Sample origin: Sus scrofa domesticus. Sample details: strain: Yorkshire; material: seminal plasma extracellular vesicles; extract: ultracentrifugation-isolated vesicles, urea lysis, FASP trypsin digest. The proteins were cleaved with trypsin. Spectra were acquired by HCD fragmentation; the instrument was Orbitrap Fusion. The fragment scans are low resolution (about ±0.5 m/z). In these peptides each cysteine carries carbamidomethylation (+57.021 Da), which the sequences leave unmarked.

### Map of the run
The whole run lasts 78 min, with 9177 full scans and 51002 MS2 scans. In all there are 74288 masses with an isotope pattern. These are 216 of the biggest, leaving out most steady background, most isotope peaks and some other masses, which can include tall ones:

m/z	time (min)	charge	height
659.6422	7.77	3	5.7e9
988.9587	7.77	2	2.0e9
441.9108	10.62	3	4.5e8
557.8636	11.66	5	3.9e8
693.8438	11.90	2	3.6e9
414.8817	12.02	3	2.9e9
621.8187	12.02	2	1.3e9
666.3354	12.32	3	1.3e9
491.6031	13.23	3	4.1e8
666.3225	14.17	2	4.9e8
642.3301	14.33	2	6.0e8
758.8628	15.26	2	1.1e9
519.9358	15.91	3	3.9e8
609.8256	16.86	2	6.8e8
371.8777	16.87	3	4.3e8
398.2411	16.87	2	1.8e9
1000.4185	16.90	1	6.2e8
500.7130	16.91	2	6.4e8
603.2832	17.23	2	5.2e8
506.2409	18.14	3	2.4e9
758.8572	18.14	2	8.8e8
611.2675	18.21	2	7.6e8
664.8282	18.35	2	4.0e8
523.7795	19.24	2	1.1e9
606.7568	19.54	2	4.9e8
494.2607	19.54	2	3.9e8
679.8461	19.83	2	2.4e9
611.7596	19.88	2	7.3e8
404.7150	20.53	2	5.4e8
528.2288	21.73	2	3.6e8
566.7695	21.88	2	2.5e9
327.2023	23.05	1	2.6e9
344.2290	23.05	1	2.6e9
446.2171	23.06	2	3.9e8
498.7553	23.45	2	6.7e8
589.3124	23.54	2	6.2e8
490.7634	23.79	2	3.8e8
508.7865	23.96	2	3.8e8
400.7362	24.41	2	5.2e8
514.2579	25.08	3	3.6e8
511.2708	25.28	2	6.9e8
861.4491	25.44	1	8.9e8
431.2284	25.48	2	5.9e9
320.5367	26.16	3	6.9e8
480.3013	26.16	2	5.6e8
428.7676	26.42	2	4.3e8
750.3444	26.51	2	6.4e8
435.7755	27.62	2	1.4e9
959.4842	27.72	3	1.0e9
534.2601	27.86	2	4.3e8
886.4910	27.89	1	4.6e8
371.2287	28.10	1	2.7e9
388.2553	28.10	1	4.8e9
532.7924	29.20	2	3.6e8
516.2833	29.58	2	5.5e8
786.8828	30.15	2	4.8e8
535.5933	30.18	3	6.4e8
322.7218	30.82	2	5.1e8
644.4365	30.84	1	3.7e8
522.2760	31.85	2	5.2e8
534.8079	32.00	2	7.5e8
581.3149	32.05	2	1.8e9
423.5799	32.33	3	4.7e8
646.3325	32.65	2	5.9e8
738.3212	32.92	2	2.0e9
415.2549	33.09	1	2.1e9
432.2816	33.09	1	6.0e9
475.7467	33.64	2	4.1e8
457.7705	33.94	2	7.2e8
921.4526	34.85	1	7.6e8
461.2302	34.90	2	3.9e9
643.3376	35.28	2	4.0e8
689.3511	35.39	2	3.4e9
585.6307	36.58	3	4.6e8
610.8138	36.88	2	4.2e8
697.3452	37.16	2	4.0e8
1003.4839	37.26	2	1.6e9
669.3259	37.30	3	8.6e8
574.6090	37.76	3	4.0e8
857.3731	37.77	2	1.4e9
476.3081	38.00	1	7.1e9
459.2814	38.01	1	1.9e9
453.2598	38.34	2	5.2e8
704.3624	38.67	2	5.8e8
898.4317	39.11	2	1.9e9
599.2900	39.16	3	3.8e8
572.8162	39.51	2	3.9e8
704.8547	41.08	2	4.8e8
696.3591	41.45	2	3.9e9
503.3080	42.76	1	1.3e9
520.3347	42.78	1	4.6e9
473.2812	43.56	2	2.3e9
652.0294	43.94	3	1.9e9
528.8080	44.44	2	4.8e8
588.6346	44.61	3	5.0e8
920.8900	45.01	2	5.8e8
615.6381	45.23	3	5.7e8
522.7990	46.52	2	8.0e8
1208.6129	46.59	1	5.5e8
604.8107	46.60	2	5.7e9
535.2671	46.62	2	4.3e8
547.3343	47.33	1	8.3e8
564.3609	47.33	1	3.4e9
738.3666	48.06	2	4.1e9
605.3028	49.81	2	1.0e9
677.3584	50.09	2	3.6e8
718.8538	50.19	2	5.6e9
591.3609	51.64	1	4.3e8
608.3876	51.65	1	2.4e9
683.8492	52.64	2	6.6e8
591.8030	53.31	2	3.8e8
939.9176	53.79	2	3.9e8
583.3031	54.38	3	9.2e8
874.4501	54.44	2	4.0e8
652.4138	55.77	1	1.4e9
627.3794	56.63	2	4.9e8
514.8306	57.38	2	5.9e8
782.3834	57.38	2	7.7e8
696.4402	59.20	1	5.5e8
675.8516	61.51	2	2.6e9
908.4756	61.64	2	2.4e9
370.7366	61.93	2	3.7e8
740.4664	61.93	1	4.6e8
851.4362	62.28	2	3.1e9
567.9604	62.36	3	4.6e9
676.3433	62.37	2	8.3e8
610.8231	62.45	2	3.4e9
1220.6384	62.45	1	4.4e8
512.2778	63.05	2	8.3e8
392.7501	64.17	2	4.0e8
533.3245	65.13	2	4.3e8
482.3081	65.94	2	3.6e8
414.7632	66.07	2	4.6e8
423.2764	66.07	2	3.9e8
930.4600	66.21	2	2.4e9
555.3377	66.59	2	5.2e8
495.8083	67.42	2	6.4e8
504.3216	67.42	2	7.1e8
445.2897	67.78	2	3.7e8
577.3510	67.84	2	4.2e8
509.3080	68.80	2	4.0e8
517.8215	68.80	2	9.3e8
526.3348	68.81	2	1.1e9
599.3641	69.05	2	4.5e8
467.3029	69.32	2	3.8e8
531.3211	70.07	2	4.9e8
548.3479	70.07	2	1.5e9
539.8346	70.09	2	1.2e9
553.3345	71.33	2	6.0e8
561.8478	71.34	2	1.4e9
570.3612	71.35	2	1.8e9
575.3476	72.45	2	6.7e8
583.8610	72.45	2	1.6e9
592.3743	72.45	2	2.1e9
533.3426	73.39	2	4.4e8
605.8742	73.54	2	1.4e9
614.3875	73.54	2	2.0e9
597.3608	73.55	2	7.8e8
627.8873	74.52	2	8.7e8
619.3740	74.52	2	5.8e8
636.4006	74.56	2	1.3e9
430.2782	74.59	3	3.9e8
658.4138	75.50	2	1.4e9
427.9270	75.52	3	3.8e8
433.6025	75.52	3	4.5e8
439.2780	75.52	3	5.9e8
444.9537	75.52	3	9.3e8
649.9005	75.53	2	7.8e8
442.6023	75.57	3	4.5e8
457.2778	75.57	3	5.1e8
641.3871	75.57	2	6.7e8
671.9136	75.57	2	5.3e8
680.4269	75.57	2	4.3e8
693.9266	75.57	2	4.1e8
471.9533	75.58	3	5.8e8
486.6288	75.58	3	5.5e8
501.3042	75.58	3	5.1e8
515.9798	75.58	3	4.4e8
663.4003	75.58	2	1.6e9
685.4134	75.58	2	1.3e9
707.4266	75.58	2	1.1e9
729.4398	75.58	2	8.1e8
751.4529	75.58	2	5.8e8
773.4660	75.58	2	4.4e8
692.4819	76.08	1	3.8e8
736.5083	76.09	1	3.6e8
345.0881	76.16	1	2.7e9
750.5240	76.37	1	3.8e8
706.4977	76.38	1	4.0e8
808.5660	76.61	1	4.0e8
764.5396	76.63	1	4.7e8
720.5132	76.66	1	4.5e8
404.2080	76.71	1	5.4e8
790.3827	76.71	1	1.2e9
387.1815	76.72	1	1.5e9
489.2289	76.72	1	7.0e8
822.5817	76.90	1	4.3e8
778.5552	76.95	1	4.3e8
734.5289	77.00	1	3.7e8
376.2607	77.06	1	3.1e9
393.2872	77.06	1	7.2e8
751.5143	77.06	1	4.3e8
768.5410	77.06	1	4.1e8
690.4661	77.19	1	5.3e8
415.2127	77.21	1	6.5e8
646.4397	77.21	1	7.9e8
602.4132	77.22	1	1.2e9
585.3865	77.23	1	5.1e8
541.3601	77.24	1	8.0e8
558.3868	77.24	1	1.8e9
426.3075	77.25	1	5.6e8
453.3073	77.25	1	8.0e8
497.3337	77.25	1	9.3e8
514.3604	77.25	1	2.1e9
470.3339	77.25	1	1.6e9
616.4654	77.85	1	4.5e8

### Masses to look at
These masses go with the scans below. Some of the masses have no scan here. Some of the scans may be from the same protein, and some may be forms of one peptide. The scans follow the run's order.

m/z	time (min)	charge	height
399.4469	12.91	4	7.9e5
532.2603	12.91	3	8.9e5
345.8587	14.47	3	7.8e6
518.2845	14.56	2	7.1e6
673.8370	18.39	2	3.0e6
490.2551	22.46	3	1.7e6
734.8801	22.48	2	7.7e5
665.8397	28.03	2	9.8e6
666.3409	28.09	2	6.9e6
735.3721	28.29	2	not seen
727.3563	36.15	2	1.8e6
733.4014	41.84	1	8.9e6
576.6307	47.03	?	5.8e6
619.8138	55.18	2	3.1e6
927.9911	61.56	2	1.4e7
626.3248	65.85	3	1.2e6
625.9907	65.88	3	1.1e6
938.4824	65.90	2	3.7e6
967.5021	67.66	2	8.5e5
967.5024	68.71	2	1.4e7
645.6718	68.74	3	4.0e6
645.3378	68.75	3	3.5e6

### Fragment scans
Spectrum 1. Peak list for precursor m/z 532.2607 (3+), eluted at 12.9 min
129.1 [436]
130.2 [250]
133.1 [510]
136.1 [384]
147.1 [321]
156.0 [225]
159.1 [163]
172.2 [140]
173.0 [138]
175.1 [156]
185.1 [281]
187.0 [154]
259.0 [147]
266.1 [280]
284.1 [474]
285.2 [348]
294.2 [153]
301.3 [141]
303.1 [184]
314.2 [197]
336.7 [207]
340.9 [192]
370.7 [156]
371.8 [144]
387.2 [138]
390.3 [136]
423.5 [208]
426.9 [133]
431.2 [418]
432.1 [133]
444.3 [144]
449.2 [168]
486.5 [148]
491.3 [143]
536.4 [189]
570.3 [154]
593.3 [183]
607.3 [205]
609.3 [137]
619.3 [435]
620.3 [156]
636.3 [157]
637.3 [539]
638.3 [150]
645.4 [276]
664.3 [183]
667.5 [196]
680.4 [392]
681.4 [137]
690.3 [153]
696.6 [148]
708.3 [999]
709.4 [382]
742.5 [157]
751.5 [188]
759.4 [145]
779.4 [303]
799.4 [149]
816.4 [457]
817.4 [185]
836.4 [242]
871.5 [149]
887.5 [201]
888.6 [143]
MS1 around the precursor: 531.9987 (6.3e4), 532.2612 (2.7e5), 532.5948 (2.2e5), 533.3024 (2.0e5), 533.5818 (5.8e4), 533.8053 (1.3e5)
Candidate: YRESTAAGNDVFHK (confidence 0.99)
Source protein: Chloride intracellular channel protein 3 (CLIC3, A0A287A988)
Assignments:
- y1-H2O, 129.1
- imm Y, 136.1
- y1, 147.1
- y2, 284.1
- b7²⁺, 390.3
- y3, 431.2
- y3 iso1, 432.1
- y8²⁺, 444.3
- b3, 449.2
- a5, 609.3
- b5-H2O, 619.3
- b5-H2O iso1, 620.3
- b5, 637.3
- y5, 645.4
- b6-H2O, 690.3
- b6, 708.3
- b6 iso1, 709.4
- y6, 759.4
- b7, 779.4
- y7-NH3, 799.4
- y7, 816.4
- y7 iso1, 817.4
- b8, 836.4
- y8, 887.5
- y8 iso1, 888.6

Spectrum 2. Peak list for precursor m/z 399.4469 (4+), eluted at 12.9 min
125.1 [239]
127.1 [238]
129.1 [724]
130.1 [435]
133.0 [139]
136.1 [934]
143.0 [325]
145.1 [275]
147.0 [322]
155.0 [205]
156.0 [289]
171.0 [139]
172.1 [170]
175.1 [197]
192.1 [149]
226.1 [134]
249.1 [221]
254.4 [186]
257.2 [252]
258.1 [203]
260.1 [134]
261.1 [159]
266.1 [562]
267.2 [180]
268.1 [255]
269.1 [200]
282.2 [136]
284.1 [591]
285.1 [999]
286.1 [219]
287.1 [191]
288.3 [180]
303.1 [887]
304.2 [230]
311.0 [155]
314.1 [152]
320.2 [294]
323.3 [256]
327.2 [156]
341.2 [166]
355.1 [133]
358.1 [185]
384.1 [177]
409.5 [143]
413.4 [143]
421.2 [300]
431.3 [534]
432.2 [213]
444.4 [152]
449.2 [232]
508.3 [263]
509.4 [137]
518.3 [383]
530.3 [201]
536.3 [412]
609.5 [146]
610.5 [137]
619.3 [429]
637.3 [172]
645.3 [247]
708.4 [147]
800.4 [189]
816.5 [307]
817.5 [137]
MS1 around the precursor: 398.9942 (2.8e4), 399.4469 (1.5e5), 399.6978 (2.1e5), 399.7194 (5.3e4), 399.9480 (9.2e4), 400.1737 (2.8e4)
The same neutral mass as scan 1, in a different charge state and at about the same time. Shared peaks include that scan's b5, b6, y1, y2, y3, y5, y7 and y8²⁺.
Candidate: YRESTAAGNDVFHK (confidence 0.99)
Source protein: Chloride intracellular channel protein 3 (CLIC3, A0A287A988)
Assignments:
- y1-H2O, 129.1
- imm Y, 136.1
- y1, 147.0
- y2-H2O or y4²⁺, 266.1
- y2, 284.1
- b2, 320.2
- a3, 421.2
- y3, 431.3
- y3 iso1, 432.2
- y8²⁺, 444.4
- b3, 449.2
- b4-H2O, 518.3
- y4 or y10²⁺, 530.3
- b4, 536.3
- b5-H2O, 619.3
- b5, 637.3
- y5, 645.3
- b6, 708.4
- y7, 816.5
- y7 iso1, 817.5

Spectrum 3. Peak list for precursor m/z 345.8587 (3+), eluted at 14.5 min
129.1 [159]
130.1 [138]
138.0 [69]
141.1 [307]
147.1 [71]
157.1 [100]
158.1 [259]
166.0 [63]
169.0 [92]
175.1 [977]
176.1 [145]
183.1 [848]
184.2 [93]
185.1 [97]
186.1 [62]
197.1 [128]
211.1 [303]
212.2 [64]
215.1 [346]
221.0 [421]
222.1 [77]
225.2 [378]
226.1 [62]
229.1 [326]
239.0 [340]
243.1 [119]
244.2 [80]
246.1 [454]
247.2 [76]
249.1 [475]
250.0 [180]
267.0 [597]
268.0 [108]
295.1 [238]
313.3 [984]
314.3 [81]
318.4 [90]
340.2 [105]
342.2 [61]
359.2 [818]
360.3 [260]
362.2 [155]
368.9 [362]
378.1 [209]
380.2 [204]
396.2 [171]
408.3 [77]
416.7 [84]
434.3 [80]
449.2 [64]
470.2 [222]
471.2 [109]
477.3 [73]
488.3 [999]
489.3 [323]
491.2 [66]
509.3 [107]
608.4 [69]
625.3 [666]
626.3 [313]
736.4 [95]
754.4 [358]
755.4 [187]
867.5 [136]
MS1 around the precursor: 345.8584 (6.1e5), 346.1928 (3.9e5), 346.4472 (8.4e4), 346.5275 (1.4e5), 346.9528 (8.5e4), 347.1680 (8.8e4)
Candidate: APLEHELAR (confidence 0.99)
Source protein: Chloride intracellular channel protein 3 (CLIC3, A0A287A988)
Assignments:
- a2, 141.1
- y1-H2O, 157.1
- y1-NH3, 158.1
- b2, 169.0
- y1, 175.1
- b4-H2O²⁺, 197.1
- y2, 246.1
- y5²⁺, 313.3
- p-H2O³⁺, 340.2
- y3-NH3, 342.2
- y3, 359.2
- y3 iso1, 360.3
- y6²⁺, 378.1
- b7²⁺, 396.2
- y7²⁺, 434.3
- y4-H2O, 470.2
- y4, 488.3
- y4 iso1, 489.3
- y5-NH3, 608.4
- y5, 625.3
- y5 iso1, 626.3
- y6, 754.4
- y6 iso1, 755.4
- y7, 867.5

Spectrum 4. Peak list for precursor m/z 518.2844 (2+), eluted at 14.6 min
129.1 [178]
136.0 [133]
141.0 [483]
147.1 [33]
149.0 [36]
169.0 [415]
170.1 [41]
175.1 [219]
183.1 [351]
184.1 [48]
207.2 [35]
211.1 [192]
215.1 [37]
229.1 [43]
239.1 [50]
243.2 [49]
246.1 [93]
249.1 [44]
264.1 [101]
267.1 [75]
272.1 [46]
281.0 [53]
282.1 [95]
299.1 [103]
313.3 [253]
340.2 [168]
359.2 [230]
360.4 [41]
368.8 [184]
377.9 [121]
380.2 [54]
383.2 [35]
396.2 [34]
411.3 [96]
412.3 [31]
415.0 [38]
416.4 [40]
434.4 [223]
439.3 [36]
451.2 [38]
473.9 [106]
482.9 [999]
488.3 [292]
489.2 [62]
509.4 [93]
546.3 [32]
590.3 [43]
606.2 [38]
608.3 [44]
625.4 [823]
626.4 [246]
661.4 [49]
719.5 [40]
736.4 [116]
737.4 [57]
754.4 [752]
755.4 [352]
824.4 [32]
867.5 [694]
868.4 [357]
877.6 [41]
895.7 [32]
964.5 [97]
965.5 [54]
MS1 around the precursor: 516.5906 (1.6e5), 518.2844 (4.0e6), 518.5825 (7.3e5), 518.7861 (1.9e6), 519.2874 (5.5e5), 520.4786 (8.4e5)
The same neutral mass as scan 3, in a different charge state and at about the same time. The peaks in common include scan 3's y3, y4, y5, y5²⁺, y6, y6²⁺, y7 and y7²⁺.
Candidate: APLEHELAR (confidence 0.99)
Source protein: Chloride intracellular channel protein 3 (CLIC3, A0A287A988)
Assignments:
- a2, 141.0
- b2, 169.0
- y1, 175.1
- y2-NH3, 229.1
- y2, 246.1
- b3-H2O, 264.1
- b3, 282.1
- y5²⁺, 313.3
- y3, 359.2
- y3 iso1, 360.4
- y6-H2O²⁺, 368.8
- y6²⁺, 377.9
- a4, 383.2
- b4, 411.3
- b4 iso1, 412.3
- y7²⁺, 434.4
- y8-H2O²⁺, 473.9
- y8²⁺, 482.9
- y4, 488.3
- y4 iso1, 489.2
- p-H2O²⁺, 509.4
- y5-NH3, 608.3
- y5, 625.4
- y5 iso1, 626.4
- y6-H2O, 736.4
- y6, 754.4
- y6 iso1, 755.4
- y7, 867.5
- y7 iso1, 868.4
- y8, 964.5
- y8 iso1, 965.5

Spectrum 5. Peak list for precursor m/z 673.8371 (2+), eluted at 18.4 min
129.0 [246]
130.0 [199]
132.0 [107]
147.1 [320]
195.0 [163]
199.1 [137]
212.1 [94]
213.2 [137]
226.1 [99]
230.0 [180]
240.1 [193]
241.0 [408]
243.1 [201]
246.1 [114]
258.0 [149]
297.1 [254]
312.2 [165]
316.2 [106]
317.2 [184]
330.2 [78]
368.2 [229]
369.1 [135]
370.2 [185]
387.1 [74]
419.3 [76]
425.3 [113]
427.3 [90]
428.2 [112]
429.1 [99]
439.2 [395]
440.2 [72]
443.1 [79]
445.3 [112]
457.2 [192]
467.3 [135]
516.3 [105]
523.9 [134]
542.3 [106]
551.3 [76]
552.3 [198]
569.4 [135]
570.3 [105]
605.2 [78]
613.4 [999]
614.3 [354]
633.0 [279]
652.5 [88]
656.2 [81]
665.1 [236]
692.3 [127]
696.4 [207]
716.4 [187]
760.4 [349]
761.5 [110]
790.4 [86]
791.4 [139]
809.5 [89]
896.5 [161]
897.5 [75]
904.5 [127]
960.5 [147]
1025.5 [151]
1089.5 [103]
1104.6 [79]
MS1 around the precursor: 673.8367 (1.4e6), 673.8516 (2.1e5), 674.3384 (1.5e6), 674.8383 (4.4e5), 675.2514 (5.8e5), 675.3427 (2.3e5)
Candidate: QEESLM[Oxidation]PAQAVK (confidence 0.99)
Source protein: EH domain-containing protein 1 (EHD1, A0A4X1V6R3)
Assignments:
- y1, 147.1
- a2, 230.0
- b2-H2O, 240.1
- b2-NH3, 241.0
- y2, 246.1
- b2, 258.0
- y3, 317.2
- b3-NH3, 370.2
- b3, 387.1
- y4-H2O, 427.3
- y4-NH3, 428.2
- y4, 445.3
- b4-NH3, 457.2
- y5, 516.3
- b5-H2O, 569.4
- y6, 613.4
- y6 iso1, 614.3
- p-H2O²⁺, 665.1
- b6-H2O, 716.4
- y7, 760.4
- y7 iso1, 761.5
- y9, 960.5
- y10, 1089.5

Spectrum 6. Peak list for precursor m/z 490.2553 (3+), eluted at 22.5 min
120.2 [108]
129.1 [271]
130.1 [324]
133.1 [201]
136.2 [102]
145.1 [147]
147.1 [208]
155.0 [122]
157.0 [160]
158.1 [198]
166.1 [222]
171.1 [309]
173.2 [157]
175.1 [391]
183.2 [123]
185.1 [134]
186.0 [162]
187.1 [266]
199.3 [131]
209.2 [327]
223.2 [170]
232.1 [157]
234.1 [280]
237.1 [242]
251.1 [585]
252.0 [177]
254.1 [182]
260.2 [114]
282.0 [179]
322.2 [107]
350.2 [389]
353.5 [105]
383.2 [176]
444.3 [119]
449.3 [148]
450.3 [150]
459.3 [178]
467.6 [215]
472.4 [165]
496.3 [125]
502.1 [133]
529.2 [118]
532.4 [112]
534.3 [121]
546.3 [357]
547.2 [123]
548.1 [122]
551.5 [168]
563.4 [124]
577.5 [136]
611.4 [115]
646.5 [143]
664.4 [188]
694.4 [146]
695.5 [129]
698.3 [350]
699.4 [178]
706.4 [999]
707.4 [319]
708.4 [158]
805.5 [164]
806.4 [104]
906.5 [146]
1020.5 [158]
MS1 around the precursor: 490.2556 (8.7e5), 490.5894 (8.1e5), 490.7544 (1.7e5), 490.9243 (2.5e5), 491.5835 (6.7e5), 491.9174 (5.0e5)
Candidate: LHVVNTVCSHFR (confidence 0.99)
Source protein: Chloride intracellular channel protein 3 (CLIC3, A0A287A988)
Assignments:
- imm F, 120.2
- y1-NH3, 158.1
- y1, 175.1
- a2, 223.2
- b2, 251.1
- y2, 322.2
- b3, 350.2
- b4, 449.3
- y3, 459.3
- y4-NH3, 529.2
- y4, 546.3
- y4 iso1, 547.2
- b5, 563.4
- b6, 664.4
- y5, 706.4
- y5 iso1, 707.4
- y6, 805.5
- y6 iso1, 806.4
- y7, 906.5
- y8, 1020.5

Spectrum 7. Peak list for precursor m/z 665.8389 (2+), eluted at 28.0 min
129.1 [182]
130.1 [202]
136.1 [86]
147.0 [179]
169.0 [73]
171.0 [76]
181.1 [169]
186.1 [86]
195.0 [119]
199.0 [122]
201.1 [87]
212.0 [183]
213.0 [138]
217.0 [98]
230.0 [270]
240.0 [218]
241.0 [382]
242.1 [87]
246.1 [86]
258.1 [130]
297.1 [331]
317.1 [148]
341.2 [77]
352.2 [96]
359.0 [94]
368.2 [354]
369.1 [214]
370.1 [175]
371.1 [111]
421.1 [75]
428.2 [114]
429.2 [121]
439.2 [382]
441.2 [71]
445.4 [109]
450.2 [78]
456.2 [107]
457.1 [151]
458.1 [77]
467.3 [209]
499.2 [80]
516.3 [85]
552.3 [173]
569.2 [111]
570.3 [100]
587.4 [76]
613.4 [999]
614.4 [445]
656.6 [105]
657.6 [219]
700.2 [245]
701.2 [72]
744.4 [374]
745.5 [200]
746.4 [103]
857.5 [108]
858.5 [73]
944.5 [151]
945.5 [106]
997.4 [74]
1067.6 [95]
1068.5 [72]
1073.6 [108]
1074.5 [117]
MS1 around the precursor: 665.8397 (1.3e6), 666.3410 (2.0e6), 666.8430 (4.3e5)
Relative to scan 5, this peptide measures about 16.00 Da lighter. Recurring here: that scan's b2, y1, y2, y3, y4, y5 and y6. Shifted by that mass: scan 5's y7 to 744.4, y9 to 944.5, y10 to 1073.6.
Candidate: QEESLMPAQAVK (confidence 0.99)
Source protein: EH domain-containing protein 1 (EHD1, A0A4X1V6R3)
Assignments:
- y1-H2O, 129.1
- y1-NH3, 130.1
- y1, 147.0
- b2-H2O, 240.0
- b2-NH3, 241.0
- y2, 246.1
- b2, 258.1
- y3, 317.1
- y8²⁺, 429.2
- y4, 445.4
- b4-H2O, 456.2
- b4-NH3, 457.1
- y5-NH3, 499.2
- y5, 516.3
- b5-H2O, 569.2
- b5, 587.4
- y6, 613.4
- y6 iso1, 614.4
- b6-H2O, 700.2
- y7, 744.4
- y7 iso1, 745.5
- y8, 857.5
- y9, 944.5
- y9 iso1, 945.5
- b9-NH3, 997.4
- y10, 1073.6

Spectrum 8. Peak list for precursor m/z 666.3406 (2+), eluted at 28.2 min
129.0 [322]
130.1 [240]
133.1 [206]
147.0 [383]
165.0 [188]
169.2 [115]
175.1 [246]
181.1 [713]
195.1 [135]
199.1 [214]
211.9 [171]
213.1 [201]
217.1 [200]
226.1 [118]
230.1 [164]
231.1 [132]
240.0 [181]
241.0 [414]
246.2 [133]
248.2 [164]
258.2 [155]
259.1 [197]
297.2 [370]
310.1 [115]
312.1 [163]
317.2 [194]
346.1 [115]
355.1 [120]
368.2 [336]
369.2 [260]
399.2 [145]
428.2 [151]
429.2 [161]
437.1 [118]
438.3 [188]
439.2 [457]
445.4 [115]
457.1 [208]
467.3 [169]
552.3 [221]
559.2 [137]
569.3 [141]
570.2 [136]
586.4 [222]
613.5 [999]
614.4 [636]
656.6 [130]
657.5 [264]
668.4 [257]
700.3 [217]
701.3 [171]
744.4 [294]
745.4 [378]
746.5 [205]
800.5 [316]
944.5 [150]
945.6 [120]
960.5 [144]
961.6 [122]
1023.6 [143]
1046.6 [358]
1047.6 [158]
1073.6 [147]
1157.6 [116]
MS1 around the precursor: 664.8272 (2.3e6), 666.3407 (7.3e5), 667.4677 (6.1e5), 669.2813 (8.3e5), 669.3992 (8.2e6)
Candidate: QEESLMPAQAVK at M+1 (confidence 0.99)
Source protein: EH domain-containing protein 1 (EHD1, A0A4X1V6R3)
Assignments:
- y1-H2O, 129.0
- y1, 147.0
- a2, 230.1
- b2-H2O, 240.0
- b2-NH3, 241.0
- y2, 246.2
- b2, 258.2
- y3, 317.2
- y4-NH3, 428.2
- y4, 445.4
- b4-NH3, 457.1
- a5, 559.2
- b5-H2O, 569.3
- y6, 613.5
- b6-H2O, 700.3
- y7, 744.4
- y9, 944.5
- y10, 1073.6

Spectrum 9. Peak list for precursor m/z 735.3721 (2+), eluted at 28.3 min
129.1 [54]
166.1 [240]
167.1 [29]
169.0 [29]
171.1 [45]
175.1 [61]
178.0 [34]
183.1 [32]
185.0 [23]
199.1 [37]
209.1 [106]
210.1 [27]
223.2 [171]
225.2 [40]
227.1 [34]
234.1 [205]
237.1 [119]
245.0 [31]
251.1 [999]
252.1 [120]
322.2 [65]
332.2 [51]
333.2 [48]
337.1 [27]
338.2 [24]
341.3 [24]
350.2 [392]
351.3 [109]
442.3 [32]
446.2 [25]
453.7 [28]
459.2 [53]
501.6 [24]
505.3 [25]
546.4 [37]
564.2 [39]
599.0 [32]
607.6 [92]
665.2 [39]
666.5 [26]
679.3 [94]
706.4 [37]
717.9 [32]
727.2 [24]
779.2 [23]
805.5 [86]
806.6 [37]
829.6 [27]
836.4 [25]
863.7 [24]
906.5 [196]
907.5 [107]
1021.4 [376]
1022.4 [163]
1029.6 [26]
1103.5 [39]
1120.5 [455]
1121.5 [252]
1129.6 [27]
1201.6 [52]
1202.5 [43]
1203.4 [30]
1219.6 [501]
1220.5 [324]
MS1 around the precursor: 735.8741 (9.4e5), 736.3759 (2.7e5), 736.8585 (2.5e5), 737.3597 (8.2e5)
Against scan 6, this peptide measures about 0.99 Da heavier. Recurring here: scan 6's b2, b3, y1, y3, y5 and y6.
Candidate: LHVVN[Deamidated]TVCSHFR (confidence 0.99)
Source protein: Chloride intracellular channel protein 3 (CLIC3, A0A287A988)
Assignments:
- y1, 175.1
- a2, 223.2
- b2-NH3, 234.1
- b2, 251.1
- b3-H2O, 332.2
- b3, 350.2
- b3 iso1, 351.3
- y3-NH3, 442.3
- y3, 459.2
- b5, 564.2
- y11²⁺, 679.3
- y5, 706.4
- y6, 805.5
- y6 iso1, 806.6
- y7 or b8-H2O, 906.5
- y8, 1021.4
- y8 iso1, 1022.4
- y9-NH3, 1103.5
- y9, 1120.5
- y9 iso1, 1121.5
- y10-H2O, 1201.6
- y10, 1219.6
- y10 iso1, 1220.5

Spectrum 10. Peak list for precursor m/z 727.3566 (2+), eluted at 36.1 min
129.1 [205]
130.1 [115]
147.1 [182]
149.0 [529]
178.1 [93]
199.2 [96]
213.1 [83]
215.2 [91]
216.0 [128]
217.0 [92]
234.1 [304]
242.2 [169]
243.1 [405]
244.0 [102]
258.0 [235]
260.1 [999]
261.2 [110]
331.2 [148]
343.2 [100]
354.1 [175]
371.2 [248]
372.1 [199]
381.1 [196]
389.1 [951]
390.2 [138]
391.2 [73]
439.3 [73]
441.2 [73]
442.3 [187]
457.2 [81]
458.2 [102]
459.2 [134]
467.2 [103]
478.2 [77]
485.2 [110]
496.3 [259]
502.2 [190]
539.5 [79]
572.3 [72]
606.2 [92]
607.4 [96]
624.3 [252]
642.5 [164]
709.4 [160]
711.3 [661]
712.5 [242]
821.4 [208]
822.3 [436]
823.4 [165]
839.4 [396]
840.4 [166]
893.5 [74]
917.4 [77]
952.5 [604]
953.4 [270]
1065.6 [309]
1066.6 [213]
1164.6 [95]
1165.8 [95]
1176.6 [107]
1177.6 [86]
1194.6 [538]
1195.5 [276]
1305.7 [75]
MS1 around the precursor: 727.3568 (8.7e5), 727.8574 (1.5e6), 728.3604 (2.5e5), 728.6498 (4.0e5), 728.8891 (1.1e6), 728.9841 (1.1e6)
Candidate: MQELLQSQDFSK (confidence 0.99)
Source protein: EH domain-containing protein 1 (EHD1, A0A4X1V6R3)
Assignments:
- y1-H2O, 129.1
- y1, 147.1
- y2, 234.1
- b2-H2O, 242.2
- b2-NH3, 243.1
- b2, 260.1
- b3-H2O, 371.2
- y3, 381.1
- b3, 389.1
- b3 iso1, 390.2
- y4-H2O, 478.2
- b4-NH3, 485.2
- y4, 496.3
- b4, 502.2
- y5-H2O, 606.2
- y5, 624.3
- y6, 711.3
- y6 iso1, 712.5
- y7-NH3, 822.3
- y7-NH3 iso1, 823.4
- y7, 839.4
- y7 iso1, 840.4
- y8, 952.5
- y8 iso1, 953.4
- y9, 1065.6
- y9 iso1, 1066.6
- y10, 1194.6
- y10 iso1, 1195.5
- y11-NH3, 1305.7

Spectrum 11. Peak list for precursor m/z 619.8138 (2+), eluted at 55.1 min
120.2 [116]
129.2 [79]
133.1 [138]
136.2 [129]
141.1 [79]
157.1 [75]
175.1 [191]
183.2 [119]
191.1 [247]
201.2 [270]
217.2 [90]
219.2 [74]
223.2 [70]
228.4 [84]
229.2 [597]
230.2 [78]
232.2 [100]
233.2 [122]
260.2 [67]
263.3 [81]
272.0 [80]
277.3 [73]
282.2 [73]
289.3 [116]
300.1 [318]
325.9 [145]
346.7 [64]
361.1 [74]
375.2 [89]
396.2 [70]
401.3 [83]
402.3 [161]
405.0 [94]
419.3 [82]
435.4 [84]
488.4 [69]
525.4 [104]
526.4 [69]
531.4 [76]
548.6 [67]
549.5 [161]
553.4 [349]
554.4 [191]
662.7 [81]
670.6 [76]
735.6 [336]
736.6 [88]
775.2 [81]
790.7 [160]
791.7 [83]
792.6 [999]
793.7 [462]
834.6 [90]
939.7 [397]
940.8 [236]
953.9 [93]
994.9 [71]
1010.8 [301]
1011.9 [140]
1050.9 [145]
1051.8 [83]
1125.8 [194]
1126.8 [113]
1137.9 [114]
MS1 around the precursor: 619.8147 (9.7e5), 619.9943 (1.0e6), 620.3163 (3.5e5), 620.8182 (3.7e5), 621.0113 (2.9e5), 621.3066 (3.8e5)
Candidate: LN[Deamidated]AFGN[Deamidated]AFLNR (confidence 0.98)
Source protein: EH domain-containing protein 1 (EHD1, A0A4X1V6R3)
Assignments:
- imm F, 120.2
- y1, 175.1
- a2, 201.2
- b2, 229.2
- b3-H2O, 282.2
- y2, 289.3
- b3, 300.1
- y3, 402.3
- a4, 419.3
- y4-H2O, 531.4
- y4, 549.5
- y6, 735.6
- y6 iso1, 736.6
- y7, 792.6
- y7 iso1, 793.7
- y8, 939.7
- y8 iso1, 940.8
- y9, 1010.8
- y9 iso1, 1011.9
- y10, 1125.8
- y10 iso1, 1126.8

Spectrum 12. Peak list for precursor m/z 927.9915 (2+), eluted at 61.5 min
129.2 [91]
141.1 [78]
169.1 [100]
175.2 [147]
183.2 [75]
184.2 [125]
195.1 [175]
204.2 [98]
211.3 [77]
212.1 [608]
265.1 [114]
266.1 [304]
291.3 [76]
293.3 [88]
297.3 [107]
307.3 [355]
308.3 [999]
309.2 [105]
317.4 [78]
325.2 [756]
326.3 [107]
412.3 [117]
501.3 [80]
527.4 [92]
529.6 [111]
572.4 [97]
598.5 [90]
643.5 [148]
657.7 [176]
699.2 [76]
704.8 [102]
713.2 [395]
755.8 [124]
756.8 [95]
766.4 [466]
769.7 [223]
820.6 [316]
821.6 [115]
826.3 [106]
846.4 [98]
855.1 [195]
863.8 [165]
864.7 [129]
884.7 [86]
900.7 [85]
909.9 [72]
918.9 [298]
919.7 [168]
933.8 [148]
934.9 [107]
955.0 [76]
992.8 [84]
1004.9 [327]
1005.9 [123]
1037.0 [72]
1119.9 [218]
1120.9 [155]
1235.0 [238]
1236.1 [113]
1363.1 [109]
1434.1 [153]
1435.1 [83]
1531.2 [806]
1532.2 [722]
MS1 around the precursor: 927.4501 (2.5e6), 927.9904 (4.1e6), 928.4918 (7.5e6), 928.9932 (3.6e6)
Candidate: NPLPAQDDALYQQLLR (confidence 0.99)
Source protein: Chloride intracellular channel protein 3 (CLIC3, A0A287A988)
Assignments:
- y1, 175.2
- a2, 184.2
- b2, 212.1
- a3, 297.3
- b3-H2O, 307.3
- b3-NH3, 308.3
- b3, 325.2
- y4, 529.6
- y5, 657.7
- y13²⁺, 766.4
- y6, 820.6
- y6 iso1, 821.6
- y7, 933.8
- y7 iso1, 934.9
- y8, 1004.9
- y8 iso1, 1005.9
- y9, 1119.9
- y9 iso1, 1120.9
- y10, 1235.0
- y10 iso1, 1236.1
- y11, 1363.1
- y12, 1434.1
- y12 iso1, 1435.1
- y13, 1531.2
- y13 iso1, 1532.2

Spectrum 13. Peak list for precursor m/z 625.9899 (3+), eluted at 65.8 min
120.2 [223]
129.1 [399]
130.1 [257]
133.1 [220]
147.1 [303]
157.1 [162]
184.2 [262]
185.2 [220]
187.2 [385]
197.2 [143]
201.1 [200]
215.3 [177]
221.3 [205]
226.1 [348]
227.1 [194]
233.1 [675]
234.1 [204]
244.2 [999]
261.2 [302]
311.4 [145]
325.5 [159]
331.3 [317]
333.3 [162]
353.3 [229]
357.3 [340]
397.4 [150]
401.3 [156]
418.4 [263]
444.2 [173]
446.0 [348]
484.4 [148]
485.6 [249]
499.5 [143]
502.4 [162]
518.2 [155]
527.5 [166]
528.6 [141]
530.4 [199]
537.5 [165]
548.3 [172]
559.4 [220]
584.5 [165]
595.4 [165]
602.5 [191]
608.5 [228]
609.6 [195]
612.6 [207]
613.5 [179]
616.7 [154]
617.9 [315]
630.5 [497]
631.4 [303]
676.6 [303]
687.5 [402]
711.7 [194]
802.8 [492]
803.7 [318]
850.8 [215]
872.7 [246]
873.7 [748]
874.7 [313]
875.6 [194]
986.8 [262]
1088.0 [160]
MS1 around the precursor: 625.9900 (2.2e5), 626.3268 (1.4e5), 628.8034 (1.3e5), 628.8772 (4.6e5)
Candidate: FLDGDQLTLADCGLLPK (confidence 0.99)
Source protein: Chloride intracellular channel protein 3 (CLIC3, A0A287A988)
Assignments:
- imm F, 120.2
- y1-H2O, 129.1
- y1, 147.1
- y2-H2O, 226.1
- a2, 233.1
- y2, 244.2
- b2, 261.2
- y3, 357.3
- b8²⁺, 446.0
- b9²⁺, 502.4
- y5, 527.5
- b5-H2O, 530.4
- b5, 548.3
- b11²⁺, 595.4
- b6, 676.6
- y6, 687.5
- y7, 802.8
- y7 iso1, 803.7
- y8, 873.7
- y8 iso1, 874.7
- y9, 986.8

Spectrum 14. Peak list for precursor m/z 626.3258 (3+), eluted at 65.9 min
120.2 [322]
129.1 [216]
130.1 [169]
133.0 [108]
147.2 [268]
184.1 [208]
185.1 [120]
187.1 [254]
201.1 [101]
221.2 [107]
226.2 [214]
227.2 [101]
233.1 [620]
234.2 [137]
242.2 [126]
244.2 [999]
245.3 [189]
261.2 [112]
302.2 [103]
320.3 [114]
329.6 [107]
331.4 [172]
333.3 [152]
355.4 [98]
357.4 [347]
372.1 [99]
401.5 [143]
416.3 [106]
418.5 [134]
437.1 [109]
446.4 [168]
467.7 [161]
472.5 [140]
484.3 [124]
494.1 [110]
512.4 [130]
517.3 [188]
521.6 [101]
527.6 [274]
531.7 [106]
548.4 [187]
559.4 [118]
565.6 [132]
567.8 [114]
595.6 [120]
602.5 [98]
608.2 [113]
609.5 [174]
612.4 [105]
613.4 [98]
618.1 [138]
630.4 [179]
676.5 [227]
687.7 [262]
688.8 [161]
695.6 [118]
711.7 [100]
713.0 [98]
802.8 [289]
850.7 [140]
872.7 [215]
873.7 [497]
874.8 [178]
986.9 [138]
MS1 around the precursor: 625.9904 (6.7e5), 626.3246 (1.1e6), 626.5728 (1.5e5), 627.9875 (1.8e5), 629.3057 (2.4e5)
Candidate: FLDGDQLTLADCGLLPK at M+1 (confidence 0.99)
Source protein: Chloride intracellular channel protein 3 (CLIC3, A0A287A988)
Assignments:
- imm F, 120.2
- y1, 147.2
- a2, 233.1
- y2, 244.2
- y3, 357.4
- y5, 527.6
- b5, 548.4
- b11²⁺, 595.6
- b6, 676.5
- y6, 687.7
- y7, 802.8
- y8, 873.7
- y8 iso1, 874.8
- y9, 986.9

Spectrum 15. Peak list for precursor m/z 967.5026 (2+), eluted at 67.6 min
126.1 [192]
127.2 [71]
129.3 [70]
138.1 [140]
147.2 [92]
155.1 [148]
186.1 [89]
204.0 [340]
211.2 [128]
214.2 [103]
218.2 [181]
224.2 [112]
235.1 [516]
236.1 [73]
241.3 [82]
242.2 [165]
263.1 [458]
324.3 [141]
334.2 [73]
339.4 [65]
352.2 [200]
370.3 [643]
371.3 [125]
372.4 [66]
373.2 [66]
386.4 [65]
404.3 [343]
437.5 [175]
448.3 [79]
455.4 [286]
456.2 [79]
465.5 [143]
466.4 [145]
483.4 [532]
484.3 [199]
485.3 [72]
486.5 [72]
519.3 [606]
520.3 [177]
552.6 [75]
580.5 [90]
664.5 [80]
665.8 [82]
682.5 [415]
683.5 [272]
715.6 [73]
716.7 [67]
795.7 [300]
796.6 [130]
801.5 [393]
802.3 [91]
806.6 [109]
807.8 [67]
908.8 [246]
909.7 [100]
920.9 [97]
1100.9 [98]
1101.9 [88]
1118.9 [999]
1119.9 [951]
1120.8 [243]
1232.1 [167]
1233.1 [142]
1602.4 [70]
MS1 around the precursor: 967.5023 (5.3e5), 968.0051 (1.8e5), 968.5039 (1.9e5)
Candidate: DFAPGSQLPILLYDGEAK (confidence 0.99)
Source protein: Chloride intracellular channel protein 3 (CLIC3, A0A287A988)
Assignments:
- y1-H2O, 129.3
- y1, 147.2
- y2, 218.2
- a2, 235.1
- b2, 263.1
- b3, 334.2
- y4-H2O, 386.4
- y4, 404.3
- y5, 519.3
- y5 iso1, 520.3
- y6-H2O, 664.5
- y6, 682.5
- y7, 795.7
- y7 iso1, 796.6
- y8, 908.8
- y8 iso1, 909.7
- y10-H2O, 1100.9
- y10, 1118.9

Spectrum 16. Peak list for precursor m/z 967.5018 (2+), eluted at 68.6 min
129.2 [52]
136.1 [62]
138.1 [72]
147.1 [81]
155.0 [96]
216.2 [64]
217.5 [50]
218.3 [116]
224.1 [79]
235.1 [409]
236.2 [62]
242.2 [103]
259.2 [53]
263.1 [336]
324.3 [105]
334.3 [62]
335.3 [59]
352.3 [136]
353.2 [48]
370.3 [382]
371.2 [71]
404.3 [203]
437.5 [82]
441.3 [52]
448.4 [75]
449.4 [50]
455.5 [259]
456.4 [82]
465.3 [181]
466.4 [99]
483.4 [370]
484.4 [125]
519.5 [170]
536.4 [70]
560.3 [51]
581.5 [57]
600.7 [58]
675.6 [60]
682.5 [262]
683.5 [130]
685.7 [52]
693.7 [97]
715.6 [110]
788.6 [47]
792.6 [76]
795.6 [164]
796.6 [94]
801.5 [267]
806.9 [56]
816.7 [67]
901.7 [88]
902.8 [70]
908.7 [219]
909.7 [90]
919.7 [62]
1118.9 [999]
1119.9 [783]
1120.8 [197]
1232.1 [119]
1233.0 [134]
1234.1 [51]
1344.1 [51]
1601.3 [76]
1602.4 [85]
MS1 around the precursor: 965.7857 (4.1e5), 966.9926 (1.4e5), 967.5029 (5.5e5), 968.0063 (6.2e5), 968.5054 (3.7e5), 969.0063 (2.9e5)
The same precursor as scan 15. Shared peaks include that scan's y1, y2, y4, y5, y6, y7, y8 and y10.
Candidate: DFAPGSQLPILLYDGEAK (confidence 0.99)
Source protein: Chloride intracellular channel protein 3 (CLIC3, A0A287A988)
Assignments:
- y1-H2O, 129.2
- imm Y, 136.1
- y1, 147.1
- y2, 218.3
- a2, 235.1
- b2, 263.1
- b3, 334.3
- y4, 404.3
- y5, 519.5
- a7, 675.6
- y6, 682.5
- y6 iso1, 683.5
- a8, 788.6
- y7, 795.6
- y7 iso1, 796.6
- b8, 816.7
- y8, 908.7
- y8 iso1, 909.7
- y10, 1118.9
- y10 iso1, 1119.9
- y11, 1232.1

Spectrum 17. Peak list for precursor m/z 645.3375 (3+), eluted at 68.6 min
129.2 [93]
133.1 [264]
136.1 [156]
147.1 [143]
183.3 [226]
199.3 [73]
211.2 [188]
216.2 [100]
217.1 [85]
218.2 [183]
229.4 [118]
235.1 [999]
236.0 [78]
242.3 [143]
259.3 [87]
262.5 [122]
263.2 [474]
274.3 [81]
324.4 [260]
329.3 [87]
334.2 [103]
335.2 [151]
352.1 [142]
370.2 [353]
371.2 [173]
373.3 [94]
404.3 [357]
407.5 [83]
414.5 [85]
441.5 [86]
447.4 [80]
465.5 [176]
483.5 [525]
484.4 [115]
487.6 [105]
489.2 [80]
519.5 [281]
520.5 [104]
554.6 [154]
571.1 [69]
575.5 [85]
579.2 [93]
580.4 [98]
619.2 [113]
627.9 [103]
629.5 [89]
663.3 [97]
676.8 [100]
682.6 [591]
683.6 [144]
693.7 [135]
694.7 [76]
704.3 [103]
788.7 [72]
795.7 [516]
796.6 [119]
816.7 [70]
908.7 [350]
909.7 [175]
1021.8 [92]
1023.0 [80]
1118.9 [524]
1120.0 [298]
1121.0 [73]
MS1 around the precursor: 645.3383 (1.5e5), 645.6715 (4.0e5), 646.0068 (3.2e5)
The same neutral mass as scan 15, at another charge. Recurring here: that scan's y1, y2, y4, y5, y6, y7, y8 and y10.
Candidate: DFAPGSQLPILLYDGEAK (confidence 0.99)
Source protein: Chloride intracellular channel protein 3 (CLIC3, A0A287A988)
Assignments:
- imm Y, 136.1
- y1, 147.1
- y2, 218.2
- a2, 235.1
- b2, 263.2
- y3-H2O, 329.3
- b3, 334.2
- y4, 404.3
- y5, 519.5
- y5 iso1, 520.5
- b6, 575.5
- y6, 682.6
- y6 iso1, 683.6
- y7, 795.7
- y7 iso1, 796.6
- b8, 816.7
- y8, 908.7
- y8 iso1, 909.7
- y9, 1021.8
- y10, 1118.9
- y10 iso1, 1120.0

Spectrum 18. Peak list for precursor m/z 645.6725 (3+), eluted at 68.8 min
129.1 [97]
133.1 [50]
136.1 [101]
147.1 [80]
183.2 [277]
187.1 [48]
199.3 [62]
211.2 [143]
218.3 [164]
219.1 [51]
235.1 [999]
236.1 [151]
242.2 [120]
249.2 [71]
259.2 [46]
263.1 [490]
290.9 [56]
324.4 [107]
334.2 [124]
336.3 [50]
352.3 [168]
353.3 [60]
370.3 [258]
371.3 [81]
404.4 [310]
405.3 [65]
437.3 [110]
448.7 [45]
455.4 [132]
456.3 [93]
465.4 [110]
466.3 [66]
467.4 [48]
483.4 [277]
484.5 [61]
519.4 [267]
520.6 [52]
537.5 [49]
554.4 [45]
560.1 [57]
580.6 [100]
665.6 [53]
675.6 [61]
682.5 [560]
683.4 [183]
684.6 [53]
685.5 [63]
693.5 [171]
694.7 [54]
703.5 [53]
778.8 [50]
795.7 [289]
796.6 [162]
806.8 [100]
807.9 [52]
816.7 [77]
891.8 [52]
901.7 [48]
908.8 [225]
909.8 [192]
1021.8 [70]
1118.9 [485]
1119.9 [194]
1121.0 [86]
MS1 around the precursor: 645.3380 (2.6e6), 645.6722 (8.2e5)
Candidate: DFAPGSQLPILLYDGEAK at M+1 (confidence 0.99)
Source protein: Chloride intracellular channel protein 3 (CLIC3, A0A287A988)
Assignments:
- imm Y, 136.1
- y1, 147.1
- y2, 218.3
- a2, 235.1
- b2, 263.1
- b3, 334.2
- y4, 404.4
- y4 iso1, 405.3
- y5, 519.4
- y5 iso1, 520.6
- y10²⁺, 560.1
- y6, 682.5
- y6 iso1, 683.4
- b7-H2O, 685.5
- b7, 703.5
- y7, 795.7
- y7 iso1, 796.6
- b8, 816.7
- y8, 908.8
- y9, 1021.8
- y10, 1118.9
- y10 iso1, 1119.9

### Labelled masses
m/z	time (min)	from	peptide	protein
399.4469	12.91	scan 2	YRESTAAGNDVFHK	CLIC3
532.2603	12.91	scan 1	YRESTAAGNDVFHK	CLIC3
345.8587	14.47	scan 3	APLEHELAR	CLIC3
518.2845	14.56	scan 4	APLEHELAR	CLIC3
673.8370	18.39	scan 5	QEESLM[Oxidation]PAQAVK	EHD1
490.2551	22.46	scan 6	LHVVNTVCSHFR	CLIC3
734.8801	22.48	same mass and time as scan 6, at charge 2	LHVVNTVCSHFR	CLIC3
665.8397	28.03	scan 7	QEESLMPAQAVK	EHD1
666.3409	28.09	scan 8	QEESLMPAQAVK at M+1	EHD1
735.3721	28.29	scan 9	LHVVN[Deamidated]TVCSHFR	CLIC3
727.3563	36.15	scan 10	MQELLQSQDFSK	EHD1
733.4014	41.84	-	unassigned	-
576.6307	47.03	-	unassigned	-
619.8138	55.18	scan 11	LN[Deamidated]AFGN[Deamidated]AFLNR	EHD1
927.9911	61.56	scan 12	NPLPAQDDALYQQLLR	CLIC3
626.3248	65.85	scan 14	FLDGDQLTLADCGLLPK at M+1	CLIC3
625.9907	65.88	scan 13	FLDGDQLTLADCGLLPK	CLIC3
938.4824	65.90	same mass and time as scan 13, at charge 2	FLDGDQLTLADCGLLPK	CLIC3
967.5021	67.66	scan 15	DFAPGSQLPILLYDGEAK	CLIC3
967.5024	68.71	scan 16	DFAPGSQLPILLYDGEAK	CLIC3
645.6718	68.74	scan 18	DFAPGSQLPILLYDGEAK at M+1	CLIC3
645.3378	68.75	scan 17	DFAPGSQLPILLYDGEAK	CLIC3

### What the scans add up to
- Scans 1, 2, 3, 4, 6, 9, 12, 13, 14, 15, 16, 17 and 18: 6 peptides of Chloride intracellular channel protein 3 (CLIC3, A0A287A988). These scans cover residues 56-73, 99-112, 119-134, 145-153 and 164-192 of its 237 residues.
- Scans 5, 7, 8, 10 and 11: 3 peptides of EH domain-containing protein 1 (EHD1, A0A4X1V6R3). These scans cover residues 192-202, 426-437 and 466-477 of its 601 residues.